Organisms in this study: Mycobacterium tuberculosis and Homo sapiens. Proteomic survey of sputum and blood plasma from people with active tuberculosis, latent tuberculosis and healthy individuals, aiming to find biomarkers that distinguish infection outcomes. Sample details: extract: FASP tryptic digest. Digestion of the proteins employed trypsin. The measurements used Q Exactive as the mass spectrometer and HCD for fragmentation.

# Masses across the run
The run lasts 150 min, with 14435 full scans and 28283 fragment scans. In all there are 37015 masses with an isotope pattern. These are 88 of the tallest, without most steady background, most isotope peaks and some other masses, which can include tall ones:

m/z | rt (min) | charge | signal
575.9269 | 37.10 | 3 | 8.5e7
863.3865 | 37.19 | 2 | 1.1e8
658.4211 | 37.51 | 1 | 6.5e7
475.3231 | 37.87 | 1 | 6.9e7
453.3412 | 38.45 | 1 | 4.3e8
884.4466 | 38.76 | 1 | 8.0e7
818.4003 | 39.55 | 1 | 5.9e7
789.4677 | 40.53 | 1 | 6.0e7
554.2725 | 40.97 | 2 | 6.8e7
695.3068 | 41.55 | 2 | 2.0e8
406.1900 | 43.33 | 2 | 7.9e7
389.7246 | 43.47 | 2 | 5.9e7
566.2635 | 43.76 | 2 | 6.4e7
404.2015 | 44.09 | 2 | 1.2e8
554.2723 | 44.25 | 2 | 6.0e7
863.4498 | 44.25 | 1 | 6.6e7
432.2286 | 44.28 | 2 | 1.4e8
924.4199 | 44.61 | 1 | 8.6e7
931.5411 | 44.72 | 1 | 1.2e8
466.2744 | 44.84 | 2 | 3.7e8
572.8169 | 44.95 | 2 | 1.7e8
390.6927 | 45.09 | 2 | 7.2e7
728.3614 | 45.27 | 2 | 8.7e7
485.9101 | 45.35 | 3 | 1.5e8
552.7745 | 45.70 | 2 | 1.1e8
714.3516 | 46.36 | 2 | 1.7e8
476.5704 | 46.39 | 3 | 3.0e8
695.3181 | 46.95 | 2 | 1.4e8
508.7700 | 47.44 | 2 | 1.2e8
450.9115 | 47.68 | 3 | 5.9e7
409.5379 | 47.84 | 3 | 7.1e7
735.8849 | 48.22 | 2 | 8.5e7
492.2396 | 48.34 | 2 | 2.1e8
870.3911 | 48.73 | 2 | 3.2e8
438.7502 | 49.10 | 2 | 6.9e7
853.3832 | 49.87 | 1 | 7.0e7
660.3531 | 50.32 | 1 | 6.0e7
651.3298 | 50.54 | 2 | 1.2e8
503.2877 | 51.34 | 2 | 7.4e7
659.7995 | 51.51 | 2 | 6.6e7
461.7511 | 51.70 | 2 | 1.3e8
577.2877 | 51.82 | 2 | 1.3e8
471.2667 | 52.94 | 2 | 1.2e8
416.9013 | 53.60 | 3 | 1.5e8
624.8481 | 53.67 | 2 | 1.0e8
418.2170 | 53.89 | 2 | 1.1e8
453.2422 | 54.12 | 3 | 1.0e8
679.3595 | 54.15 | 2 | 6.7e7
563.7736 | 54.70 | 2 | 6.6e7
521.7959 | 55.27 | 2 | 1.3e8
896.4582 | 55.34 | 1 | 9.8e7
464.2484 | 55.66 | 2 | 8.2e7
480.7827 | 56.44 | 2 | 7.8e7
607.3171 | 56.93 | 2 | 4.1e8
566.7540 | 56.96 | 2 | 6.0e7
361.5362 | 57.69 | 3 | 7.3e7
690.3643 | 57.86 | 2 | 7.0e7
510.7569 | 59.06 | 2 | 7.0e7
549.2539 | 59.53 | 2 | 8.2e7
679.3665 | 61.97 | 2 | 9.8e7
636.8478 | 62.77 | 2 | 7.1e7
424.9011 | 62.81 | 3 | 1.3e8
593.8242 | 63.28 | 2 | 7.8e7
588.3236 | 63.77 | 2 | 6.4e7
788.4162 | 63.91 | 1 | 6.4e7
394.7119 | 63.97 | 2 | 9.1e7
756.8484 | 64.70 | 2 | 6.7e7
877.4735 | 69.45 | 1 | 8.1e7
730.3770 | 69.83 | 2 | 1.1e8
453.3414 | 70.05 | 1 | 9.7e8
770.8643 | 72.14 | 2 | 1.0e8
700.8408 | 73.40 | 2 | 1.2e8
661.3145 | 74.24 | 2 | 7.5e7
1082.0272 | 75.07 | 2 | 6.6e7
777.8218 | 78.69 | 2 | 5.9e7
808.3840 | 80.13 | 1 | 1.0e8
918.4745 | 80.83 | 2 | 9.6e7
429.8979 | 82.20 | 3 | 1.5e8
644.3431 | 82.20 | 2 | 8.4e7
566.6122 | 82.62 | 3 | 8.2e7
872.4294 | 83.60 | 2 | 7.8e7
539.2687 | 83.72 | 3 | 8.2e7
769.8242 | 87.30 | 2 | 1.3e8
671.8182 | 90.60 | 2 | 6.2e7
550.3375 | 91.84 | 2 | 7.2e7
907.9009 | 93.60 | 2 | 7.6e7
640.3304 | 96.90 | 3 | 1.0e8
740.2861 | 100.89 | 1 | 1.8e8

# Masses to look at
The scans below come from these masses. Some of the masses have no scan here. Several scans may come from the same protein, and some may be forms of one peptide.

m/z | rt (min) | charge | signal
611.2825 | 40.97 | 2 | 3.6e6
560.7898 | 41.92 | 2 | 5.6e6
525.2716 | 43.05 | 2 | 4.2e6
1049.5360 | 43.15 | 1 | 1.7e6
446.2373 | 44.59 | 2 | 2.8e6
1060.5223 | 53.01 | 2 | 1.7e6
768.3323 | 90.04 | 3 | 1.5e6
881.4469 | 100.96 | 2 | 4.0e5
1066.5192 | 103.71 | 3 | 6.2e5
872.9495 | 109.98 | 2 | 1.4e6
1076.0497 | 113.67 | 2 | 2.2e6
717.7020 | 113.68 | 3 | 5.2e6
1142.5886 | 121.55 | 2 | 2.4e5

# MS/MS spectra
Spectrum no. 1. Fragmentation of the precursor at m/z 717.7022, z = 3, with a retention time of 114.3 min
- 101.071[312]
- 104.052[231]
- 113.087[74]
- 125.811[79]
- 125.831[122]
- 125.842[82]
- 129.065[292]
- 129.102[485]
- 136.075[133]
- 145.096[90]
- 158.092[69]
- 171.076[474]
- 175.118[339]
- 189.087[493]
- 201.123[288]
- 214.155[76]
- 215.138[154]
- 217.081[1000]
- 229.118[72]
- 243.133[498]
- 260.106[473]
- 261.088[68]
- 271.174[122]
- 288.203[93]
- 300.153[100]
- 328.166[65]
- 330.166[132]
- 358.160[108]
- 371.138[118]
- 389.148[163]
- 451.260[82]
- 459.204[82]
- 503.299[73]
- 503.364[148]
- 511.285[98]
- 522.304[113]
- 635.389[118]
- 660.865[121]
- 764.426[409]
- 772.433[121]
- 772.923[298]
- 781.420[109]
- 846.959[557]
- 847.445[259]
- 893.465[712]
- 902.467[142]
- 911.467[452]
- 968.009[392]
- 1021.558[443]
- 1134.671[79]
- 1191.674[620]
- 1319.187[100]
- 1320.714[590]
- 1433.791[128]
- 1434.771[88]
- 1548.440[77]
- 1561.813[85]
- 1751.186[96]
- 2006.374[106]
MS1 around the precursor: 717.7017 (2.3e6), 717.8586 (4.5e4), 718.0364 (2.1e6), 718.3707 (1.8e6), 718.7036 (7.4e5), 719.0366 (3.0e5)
Peak annotations:
- y1 +R, 175.118
- y2 +L, 288.203
- y3 +Y, 451.260
- y4 +A, 522.304
- y5 +L, 635.389
- y6 +E, 764.426
- y7 +E, 893.465
- y8 +K, 1021.558
- y8++, 511.285
- y9 +L, 1134.671
- y10 +G, 1191.674
- y11 +E, 1320.714
- y11++, 660.865
- y12 +I, 1433.791
- y13++ +Q, 781.420
- y14++ +M, 846.959
- y15++ +E, 911.467
- y16++ +L, 968.009
- b2 +TD, 217.081
- b3 +L, 330.166
- b4 +E, 459.204
- y1-NH3, 158.092
- y2-NH3, 271.174
- y13-H2O++, 772.433
- y13-NH3++, 772.923
- y15-H2O++, 902.467
- a2, 189.087
- internal DL-CO, 201.123
- internal LE-CO, 215.138
- internal DL, 229.118
- internal LE, 243.133
- internal MQ, 260.106
- internal EM, 261.088
- internal IEG, 300.153
- internal DLE, 358.160
- internal EMQ-H2O, 371.138
- internal EMQ, 389.148
- imm Q, 101.071
- imm M, 104.052
- imm Y, 136.075
Possible peptides:
* TDLEMQIEGLKEELAYLR [99%]

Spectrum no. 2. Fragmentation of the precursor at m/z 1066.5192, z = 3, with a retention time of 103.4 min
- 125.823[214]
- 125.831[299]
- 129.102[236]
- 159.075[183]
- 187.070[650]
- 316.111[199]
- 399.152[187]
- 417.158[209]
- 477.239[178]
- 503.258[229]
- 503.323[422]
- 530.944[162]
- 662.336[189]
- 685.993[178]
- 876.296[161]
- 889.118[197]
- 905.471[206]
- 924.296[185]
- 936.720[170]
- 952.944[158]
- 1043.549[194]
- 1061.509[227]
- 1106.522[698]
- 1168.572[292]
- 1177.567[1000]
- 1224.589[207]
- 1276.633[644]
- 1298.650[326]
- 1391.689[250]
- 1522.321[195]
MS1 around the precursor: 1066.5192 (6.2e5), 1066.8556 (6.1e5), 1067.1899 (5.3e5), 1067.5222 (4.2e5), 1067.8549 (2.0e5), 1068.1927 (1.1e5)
Peak annotations:
- y4, 477.239
- y8, 905.471
- y10 +SN, 1106.522
- y11 +A, 1177.567
- y12 +V, 1276.633
- b2 +DA, 187.070
- b3 +E, 316.111
- b4 +T, 417.158
- b4-H2O, 399.152
- b16-NH3++, 952.944
- a2, 159.075
Possible peptides:
* DAETWFLSKTEELNKEVASNSELVQSSR [90%]

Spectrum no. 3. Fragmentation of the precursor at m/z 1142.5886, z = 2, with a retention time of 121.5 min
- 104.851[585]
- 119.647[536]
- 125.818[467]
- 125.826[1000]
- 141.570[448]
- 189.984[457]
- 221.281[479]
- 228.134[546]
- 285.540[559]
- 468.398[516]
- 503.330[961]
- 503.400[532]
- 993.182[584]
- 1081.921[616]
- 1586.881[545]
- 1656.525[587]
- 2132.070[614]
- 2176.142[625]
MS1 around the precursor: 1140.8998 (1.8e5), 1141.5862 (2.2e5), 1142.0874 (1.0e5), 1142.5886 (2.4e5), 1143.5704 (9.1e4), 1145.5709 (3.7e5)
Peak annotations:
- y4, 503.330
- b2 +LN, 228.134
Possible peptides:
* LNSEQSQALQHQQETGRSLK with an M+2 precursor [55%]
* other [45%]

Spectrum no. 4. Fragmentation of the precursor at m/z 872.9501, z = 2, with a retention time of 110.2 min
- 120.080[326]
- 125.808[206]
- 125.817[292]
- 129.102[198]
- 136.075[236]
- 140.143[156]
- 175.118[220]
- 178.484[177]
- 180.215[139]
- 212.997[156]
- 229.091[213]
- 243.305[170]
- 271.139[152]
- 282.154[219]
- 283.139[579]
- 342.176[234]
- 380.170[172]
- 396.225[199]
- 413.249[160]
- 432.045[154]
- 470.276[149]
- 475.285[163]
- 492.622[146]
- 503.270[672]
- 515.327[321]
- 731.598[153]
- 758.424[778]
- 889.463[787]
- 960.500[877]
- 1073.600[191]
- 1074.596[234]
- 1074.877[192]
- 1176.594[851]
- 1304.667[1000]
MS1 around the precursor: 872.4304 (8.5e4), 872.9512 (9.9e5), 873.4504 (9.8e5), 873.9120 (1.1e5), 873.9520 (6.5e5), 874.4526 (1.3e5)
Peak annotations:
- y1 +R, 175.118
- y5, 515.327
- y7 +GW, 758.424
- y8 +M, 889.463
- y9 +A, 960.500
- y10 +L, 1073.600
- y11 +C, 1176.594
- y12 +Q, 1304.667
- b4, 342.176
- internal GNG, 229.091
- internal NGV, 271.139
- internal WGLL, 470.276
- y10 M+1, 1074.596
Possible peptides:
* LGNGVQCLAMGWGLLGR [99%]

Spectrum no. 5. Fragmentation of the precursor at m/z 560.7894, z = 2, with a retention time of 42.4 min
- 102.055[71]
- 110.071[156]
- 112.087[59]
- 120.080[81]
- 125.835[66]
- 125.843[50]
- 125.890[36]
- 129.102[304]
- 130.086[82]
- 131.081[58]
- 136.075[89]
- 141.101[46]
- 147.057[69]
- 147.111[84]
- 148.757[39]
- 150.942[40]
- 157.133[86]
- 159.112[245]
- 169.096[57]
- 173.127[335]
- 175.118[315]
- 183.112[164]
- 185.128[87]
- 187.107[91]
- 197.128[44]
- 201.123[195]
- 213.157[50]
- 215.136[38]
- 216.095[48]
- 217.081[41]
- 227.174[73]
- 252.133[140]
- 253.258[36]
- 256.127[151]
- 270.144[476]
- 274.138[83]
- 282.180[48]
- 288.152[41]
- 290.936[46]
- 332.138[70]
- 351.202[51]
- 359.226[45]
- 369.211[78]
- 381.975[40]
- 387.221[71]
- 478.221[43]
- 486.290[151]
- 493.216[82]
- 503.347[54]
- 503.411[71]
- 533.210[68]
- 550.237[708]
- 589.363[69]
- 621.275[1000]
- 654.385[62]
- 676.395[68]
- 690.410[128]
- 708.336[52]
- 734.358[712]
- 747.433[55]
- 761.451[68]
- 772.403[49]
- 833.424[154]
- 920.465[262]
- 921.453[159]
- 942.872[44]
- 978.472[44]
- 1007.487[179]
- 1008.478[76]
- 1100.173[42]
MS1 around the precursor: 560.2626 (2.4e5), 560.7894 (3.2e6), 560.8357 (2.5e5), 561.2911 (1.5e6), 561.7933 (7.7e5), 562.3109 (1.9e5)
Peak annotations:
- y1 +R, 175.118
- y4 +GSC[Propionamide], 493.216
- y5 +G, 550.237
- y6 +A, 621.275
- y7 +L, 734.358
- y8 +V, 833.424
- y9 +S, 920.465
- y10 +S, 1007.487
- b2 +IS, 201.123
- b3 +S, 288.152
- b4 +V, 387.221
- y2-NH3, 332.138
- y5-NH3, 533.210
- b2-H2O, 183.112
- b3-H2O, 270.144
- b4-H2O, 369.211
- a2, 173.127
- a4, 359.226
- internal LA-CO, 157.133
- internal SV-CO, 159.112
- internal SV-H2O, 169.096
- internal LA, 185.128
- internal SV, 187.107
- internal VL, 213.157
- internal SSV-H2O, 256.127
- internal SSV, 274.138
- imm R-NH3, 112.087
Possible peptides:
* ISSVLAGGSC[Propionamide]R [75%]
* other [25%]

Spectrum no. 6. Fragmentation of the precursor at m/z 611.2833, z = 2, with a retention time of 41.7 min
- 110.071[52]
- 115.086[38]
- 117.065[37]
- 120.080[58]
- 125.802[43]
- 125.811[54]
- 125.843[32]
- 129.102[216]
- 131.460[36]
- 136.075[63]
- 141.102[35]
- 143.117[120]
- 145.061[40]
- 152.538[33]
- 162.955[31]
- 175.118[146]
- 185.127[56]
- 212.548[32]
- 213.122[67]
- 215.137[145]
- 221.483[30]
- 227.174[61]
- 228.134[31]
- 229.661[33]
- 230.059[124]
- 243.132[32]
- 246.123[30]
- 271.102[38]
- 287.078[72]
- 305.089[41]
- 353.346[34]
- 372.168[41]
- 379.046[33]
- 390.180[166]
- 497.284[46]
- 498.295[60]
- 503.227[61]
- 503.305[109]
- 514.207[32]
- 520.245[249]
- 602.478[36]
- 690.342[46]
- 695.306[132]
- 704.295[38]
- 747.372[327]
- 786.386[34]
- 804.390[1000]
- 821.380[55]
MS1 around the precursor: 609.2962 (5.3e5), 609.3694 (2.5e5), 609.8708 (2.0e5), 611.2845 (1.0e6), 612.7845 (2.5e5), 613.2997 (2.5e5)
Peak annotations:
- y1 +R, 175.118
- y6, 520.245
- y8 +GI, 690.342
- y9 +G, 747.372
- y10 +G, 804.390
- b2 +GS, 145.061
- b4 +CG, 305.089
- y6-NH3, 503.227
- y10-H2O, 786.386
- b3-H2O, 230.059
- b4-H2O, 287.078
- b7-H2O, 514.207
- a2, 117.065
- internal GIG, 228.134
Possible peptides:
* GSCGIGGGIGGGSSR [99%]

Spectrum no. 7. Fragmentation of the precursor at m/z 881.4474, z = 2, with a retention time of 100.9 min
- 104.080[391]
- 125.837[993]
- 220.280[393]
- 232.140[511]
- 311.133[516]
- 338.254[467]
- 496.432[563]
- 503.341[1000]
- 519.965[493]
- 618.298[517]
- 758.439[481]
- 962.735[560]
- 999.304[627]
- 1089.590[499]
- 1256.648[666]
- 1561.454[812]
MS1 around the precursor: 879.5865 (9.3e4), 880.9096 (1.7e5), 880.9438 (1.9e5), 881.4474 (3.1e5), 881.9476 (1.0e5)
Peak annotations:
- y2 +GR, 232.140
- y7, 758.439
- y10 +LAM[Oxidation], 1089.590
Possible peptides:
* LGNGVQCLAM[Oxidation]GWGLLGR with an M+1 precursor [60%]
* other [40%]

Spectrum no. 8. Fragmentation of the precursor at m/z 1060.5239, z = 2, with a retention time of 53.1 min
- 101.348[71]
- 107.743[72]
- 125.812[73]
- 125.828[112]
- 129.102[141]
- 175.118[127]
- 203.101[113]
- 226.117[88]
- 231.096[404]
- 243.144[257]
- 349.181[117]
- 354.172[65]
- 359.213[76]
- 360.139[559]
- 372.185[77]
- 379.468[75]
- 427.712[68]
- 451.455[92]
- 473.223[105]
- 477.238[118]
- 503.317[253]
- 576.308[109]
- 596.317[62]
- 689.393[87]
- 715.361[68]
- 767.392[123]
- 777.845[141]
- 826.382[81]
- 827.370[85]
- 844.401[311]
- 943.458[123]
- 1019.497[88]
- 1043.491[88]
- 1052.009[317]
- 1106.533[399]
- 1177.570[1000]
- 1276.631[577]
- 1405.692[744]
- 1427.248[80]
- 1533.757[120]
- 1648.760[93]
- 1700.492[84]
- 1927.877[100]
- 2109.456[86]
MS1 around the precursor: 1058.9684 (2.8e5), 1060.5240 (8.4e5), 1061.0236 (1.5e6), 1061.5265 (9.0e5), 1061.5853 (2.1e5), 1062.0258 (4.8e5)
Relative to scan 2, this peptide measures about 1077.50 Da lighter. The peaks in common include that scan's y4, y10, y11 and y12.
Peak annotations:
- y1 +R, 175.118
- y3 +SS, 349.181
- y4 +Q, 477.238
- y5 +V, 576.308
- y6 +L, 689.393
- y9 +NSE, 1019.497
- y10 +S, 1106.533
- y11 +A, 1177.570
- y12 +V, 1276.631
- y13 +E, 1405.692
- y14 +K, 1533.757
- y14++, 767.392
- b2 +TE, 231.096
- b3 +E, 360.139
- b4 +L, 473.223
- b6 +NK, 715.361
- b7 +E, 844.401
- b8 +V, 943.458
- b7-H2O, 826.382
- b7-NH3, 827.370
- b18-H2O, 1927.877
- a2, 203.101
- parent-NH3++, 1052.009
- internal NK, 243.144
- internal NKE-H2O, 354.172
- internal NKE, 372.185
Possible peptides:
* TEELNKEVASNSELVQSSR [99%]

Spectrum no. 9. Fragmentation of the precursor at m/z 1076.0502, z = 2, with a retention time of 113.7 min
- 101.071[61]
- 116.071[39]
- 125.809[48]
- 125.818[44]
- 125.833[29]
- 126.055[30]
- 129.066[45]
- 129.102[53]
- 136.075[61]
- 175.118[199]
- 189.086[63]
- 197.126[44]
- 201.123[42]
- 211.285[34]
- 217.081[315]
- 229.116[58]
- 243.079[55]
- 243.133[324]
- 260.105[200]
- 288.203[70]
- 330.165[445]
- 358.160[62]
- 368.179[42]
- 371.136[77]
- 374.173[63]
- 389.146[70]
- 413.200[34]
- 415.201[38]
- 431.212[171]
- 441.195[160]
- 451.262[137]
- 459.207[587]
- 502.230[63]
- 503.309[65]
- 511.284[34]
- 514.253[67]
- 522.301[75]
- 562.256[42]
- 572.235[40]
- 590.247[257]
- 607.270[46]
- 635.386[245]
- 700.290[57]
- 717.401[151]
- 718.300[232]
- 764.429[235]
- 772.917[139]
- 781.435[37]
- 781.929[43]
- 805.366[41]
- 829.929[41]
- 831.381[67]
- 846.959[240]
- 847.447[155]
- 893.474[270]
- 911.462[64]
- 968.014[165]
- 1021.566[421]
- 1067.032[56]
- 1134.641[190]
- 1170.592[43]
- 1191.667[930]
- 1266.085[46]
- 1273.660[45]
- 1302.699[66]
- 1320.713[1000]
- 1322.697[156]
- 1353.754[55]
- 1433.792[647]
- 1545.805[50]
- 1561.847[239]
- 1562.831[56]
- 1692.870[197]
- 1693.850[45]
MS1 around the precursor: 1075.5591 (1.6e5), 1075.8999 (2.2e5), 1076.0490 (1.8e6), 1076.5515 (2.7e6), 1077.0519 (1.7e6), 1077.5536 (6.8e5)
The same neutral mass as scan 1, at another charge. Recurring here: that scan's y8, y10, y11, y12, y13++, y14++, y15++ and y16++.
Peak annotations:
- y1 +R, 175.118
- y2 +L, 288.203
- y3 +Y, 451.262
- y4 +A, 522.301
- y5 +L, 635.386
- y6 +E, 764.429
- y7 +E, 893.474
- y8 +K, 1021.566
- y9 +L, 1134.641
- y10 +G, 1191.667
- y11 +E, 1320.713
- y12 +I, 1433.792
- y12++, 717.401
- y13 +Q, 1561.847
- y13++, 781.435
- y14++ +M, 846.959
- y15++ +E, 911.462
- y16++ +L, 968.014
- b2 +TD, 217.081
- b3 +L, 330.165
- b4 +E, 459.207
- b5 +M, 590.247
- b6 +Q, 718.300
- b7 +I, 831.381
- y11-H2O, 1302.699
- y13-NH3++, 772.917
- b4-H2O, 441.195
- b5-H2O, 572.235
- b6-H2O, 700.290
- a2, 189.086
- a4, 431.212
- a5, 562.256
- parent-H2O++, 1067.032
- internal DL-CO, 201.123
- internal DL, 229.116
- internal LE, 243.133
- internal MQ, 260.105
- internal DLE, 358.160
- internal EMQ-H2O, 371.136
- internal LEM, 374.173
- internal EMQ, 389.146
- internal LEMQ, 502.230
- imm Q, 101.071
- imm Y, 136.075
Possible peptides:
* TDLEMQIEGLKEELAYLR [99%]

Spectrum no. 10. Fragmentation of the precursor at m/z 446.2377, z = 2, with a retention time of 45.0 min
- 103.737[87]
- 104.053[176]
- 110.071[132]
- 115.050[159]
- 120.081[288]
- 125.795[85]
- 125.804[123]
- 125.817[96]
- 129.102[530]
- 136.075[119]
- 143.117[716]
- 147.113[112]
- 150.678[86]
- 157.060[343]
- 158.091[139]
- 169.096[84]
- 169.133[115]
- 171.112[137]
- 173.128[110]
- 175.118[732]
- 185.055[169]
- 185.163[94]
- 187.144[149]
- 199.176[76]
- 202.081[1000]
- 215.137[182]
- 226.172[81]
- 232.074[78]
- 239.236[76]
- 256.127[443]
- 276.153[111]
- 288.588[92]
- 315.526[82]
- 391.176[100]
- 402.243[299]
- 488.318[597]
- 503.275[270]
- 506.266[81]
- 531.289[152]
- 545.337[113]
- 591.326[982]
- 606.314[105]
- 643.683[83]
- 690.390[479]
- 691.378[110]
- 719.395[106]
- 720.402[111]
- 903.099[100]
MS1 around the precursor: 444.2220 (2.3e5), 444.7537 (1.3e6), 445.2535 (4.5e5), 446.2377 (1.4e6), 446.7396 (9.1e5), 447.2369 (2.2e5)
Peak annotations:
- y1 +R, 175.118
- y4 +TLV, 488.318
- y5 +C, 591.326
- y6 +V, 690.390
- b2 +SN, 202.081
- y1-NH3, 158.091
- b2-NH3, 185.055
Possible peptides:
* SNVCTLVR [95%]

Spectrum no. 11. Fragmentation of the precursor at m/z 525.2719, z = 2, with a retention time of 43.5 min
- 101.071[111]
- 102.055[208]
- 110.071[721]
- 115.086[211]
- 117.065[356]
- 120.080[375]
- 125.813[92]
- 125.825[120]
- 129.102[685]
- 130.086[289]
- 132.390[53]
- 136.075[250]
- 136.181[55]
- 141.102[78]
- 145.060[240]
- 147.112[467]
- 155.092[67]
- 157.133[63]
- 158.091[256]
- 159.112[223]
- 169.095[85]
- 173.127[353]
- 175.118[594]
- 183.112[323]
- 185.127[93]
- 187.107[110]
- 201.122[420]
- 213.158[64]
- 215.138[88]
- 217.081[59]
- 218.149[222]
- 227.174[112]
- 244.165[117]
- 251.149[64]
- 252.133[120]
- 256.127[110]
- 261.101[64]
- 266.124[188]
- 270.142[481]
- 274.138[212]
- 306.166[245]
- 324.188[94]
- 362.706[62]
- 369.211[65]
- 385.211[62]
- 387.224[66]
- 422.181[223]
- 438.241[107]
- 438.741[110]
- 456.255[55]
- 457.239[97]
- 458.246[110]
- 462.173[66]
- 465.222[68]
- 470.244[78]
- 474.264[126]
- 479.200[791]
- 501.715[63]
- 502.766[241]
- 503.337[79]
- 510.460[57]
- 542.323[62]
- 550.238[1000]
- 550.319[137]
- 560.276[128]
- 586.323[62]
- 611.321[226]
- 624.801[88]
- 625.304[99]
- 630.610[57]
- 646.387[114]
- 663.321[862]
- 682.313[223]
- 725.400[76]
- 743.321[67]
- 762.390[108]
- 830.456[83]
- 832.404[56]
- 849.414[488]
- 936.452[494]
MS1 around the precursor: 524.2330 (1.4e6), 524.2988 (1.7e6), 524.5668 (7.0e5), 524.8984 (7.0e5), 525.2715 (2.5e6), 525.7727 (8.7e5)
Peak annotations:
- y1 +R, 175.118
- y4 +GSC, 422.181
- y5 +G, 479.200
- y6 +A, 550.238
- y7 +L, 663.321
- y8 +V, 762.390
- y9 +S, 849.414
- y10 +S, 936.452
- b2 +IS, 201.122
- b4 +SV, 387.224
- y1-NH3, 158.091
- y2-NH3, 261.101
- y5-NH3, 462.173
- b2-H2O, 183.112
- b3-H2O, 270.142
- b4-H2O, 369.211
- a2, 173.127
- internal GS-CO, 117.065
- internal GS, 145.060
- internal LA-CO, 157.133
- internal SV-CO, 159.112
- internal SV-H2O, 169.095
- internal LA, 185.127
- internal SV, 187.107
- internal VL, 213.158
- internal SSV-H2O, 256.127
- internal SSV, 274.138
Possible peptides:
* ISSVLAGGSCR [99%]

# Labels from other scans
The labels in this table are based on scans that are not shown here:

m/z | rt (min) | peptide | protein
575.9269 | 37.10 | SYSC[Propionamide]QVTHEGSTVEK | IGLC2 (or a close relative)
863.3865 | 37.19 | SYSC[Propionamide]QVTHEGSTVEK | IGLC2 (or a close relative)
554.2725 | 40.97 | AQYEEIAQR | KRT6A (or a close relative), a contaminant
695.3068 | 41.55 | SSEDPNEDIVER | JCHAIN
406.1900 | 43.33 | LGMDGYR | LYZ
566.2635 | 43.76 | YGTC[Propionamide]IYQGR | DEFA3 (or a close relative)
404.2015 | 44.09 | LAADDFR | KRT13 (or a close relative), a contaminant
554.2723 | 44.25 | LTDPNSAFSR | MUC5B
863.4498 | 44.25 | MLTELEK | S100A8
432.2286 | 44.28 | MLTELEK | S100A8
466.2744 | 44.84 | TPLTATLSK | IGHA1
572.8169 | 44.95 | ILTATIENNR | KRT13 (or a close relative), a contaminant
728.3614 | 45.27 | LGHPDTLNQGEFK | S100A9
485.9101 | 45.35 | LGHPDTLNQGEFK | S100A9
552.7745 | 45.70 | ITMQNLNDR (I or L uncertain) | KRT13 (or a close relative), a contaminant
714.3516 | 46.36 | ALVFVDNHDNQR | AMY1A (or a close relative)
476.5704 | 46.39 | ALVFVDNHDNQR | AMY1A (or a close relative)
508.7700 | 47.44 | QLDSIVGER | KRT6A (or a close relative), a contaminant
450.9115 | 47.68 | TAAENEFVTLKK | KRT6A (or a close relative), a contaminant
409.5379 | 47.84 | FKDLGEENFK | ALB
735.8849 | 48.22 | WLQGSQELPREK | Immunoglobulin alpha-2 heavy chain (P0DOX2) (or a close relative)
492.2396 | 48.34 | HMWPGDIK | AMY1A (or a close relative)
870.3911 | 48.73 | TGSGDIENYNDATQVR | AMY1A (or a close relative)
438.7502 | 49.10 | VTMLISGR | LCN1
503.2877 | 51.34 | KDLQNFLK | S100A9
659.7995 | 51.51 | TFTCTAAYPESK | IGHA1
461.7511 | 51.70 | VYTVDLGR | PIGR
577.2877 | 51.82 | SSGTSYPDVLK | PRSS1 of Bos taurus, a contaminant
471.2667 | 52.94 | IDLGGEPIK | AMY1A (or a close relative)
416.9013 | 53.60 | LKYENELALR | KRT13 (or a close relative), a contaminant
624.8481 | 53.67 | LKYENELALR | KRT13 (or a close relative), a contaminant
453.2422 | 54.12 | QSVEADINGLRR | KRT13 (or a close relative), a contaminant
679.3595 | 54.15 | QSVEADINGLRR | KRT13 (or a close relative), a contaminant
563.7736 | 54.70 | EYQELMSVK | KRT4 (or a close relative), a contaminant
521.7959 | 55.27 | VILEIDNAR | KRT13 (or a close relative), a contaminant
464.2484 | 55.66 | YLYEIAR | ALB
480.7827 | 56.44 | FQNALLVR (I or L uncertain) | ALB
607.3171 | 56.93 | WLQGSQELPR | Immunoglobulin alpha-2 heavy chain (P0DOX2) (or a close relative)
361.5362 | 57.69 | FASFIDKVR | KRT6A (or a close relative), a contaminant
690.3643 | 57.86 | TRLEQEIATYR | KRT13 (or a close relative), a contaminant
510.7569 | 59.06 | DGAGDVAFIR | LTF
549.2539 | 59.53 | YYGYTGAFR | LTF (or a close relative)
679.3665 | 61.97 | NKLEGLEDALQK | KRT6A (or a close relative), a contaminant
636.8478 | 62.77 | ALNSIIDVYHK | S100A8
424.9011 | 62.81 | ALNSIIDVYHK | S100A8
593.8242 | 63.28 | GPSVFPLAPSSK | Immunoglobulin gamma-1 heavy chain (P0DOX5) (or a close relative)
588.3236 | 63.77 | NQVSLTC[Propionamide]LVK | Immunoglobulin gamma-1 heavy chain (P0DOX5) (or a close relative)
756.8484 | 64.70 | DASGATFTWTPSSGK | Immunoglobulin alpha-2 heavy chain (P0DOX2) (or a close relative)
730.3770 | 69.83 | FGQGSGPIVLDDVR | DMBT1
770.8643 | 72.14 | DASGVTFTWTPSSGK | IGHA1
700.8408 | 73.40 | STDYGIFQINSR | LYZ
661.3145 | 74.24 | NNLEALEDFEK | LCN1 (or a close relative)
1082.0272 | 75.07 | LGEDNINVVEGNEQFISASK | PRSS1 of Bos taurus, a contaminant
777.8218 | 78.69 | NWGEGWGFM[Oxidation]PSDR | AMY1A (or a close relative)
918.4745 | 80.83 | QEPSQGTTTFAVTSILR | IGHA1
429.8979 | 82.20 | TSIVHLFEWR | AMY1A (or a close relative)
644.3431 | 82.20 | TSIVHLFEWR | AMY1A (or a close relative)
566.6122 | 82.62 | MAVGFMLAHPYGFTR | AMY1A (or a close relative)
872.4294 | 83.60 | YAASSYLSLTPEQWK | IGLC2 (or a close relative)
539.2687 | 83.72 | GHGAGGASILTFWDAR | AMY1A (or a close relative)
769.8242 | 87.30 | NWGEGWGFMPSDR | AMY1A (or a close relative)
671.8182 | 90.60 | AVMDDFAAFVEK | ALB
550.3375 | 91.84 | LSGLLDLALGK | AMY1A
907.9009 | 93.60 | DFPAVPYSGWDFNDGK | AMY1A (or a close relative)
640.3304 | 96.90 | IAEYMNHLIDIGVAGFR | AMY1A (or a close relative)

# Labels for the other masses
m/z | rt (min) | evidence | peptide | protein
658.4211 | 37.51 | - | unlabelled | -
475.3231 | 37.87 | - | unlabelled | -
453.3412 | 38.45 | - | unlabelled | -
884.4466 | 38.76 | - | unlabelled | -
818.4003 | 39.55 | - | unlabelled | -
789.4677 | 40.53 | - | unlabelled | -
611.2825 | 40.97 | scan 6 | GSCGIGGGIGGGSSR | KRT16 (or a close relative), a contaminant
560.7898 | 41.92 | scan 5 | ISSVLAGGSC[Propionamide]R (uncertain) | KRT16 (or a close relative), a contaminant, if the peptide is right
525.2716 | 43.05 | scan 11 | ISSVLAGGSCR | KRT16 (or a close relative), a contaminant
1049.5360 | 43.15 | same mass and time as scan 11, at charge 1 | ISSVLAGGSCR | KRT16 (or a close relative), a contaminant
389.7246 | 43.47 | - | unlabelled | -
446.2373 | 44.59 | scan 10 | SNVCTLVR | ELANE
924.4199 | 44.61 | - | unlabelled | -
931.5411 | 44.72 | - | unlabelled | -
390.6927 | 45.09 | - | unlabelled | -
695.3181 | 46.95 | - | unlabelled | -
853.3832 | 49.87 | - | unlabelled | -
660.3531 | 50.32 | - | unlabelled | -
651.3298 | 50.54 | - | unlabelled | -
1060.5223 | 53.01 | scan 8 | TEELNKEVASNSELVQSSR | KRT16 (or a close relative), a contaminant
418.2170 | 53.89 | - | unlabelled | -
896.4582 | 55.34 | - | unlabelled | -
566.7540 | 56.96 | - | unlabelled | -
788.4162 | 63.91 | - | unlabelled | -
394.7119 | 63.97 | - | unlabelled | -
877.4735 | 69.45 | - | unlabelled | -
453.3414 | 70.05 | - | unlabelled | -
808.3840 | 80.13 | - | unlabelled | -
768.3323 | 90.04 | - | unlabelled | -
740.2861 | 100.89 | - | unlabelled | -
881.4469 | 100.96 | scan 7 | LGNGVQCLAM[Oxidation]GWGLLGR with an M+1 precursor (uncertain) | ELANE, if the peptide is right
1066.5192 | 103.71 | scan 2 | DAETWFLSKTEELNKEVASNSELVQSSR | KRT16 (or a close relative), a contaminant
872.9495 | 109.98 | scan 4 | LGNGVQCLAMGWGLLGR | ELANE
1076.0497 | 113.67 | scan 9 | TDLEMQIEGLKEELAYLR | KRT16 (or a close relative), a contaminant
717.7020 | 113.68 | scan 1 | TDLEMQIEGLKEELAYLR | KRT16 (or a close relative), a contaminant
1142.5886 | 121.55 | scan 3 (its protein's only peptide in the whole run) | LNSEQSQALQHQQETGRSLK with an M+2 precursor (uncertain) | EVPL, if the peptide is right (rests on one peptide)

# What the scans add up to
- Scans 1, 2, 6, 8, 9 and 11: 5 peptides of Keratin, type I cytoskeletal 16 (KRT16, P08779), a common contaminant. These scans cover residues 16-41, 235-252 and 303-330 of its 473 residues. 2 of the peptides could also come from a close relative. Scan 5 may belong here too.
- Scans 4 and 10: 2 peptides of Neutrophil elastase (ELANE, P08246). These scans cover residues 145-161 and 184-191 of its 267 residues. Scan 7 may belong here too.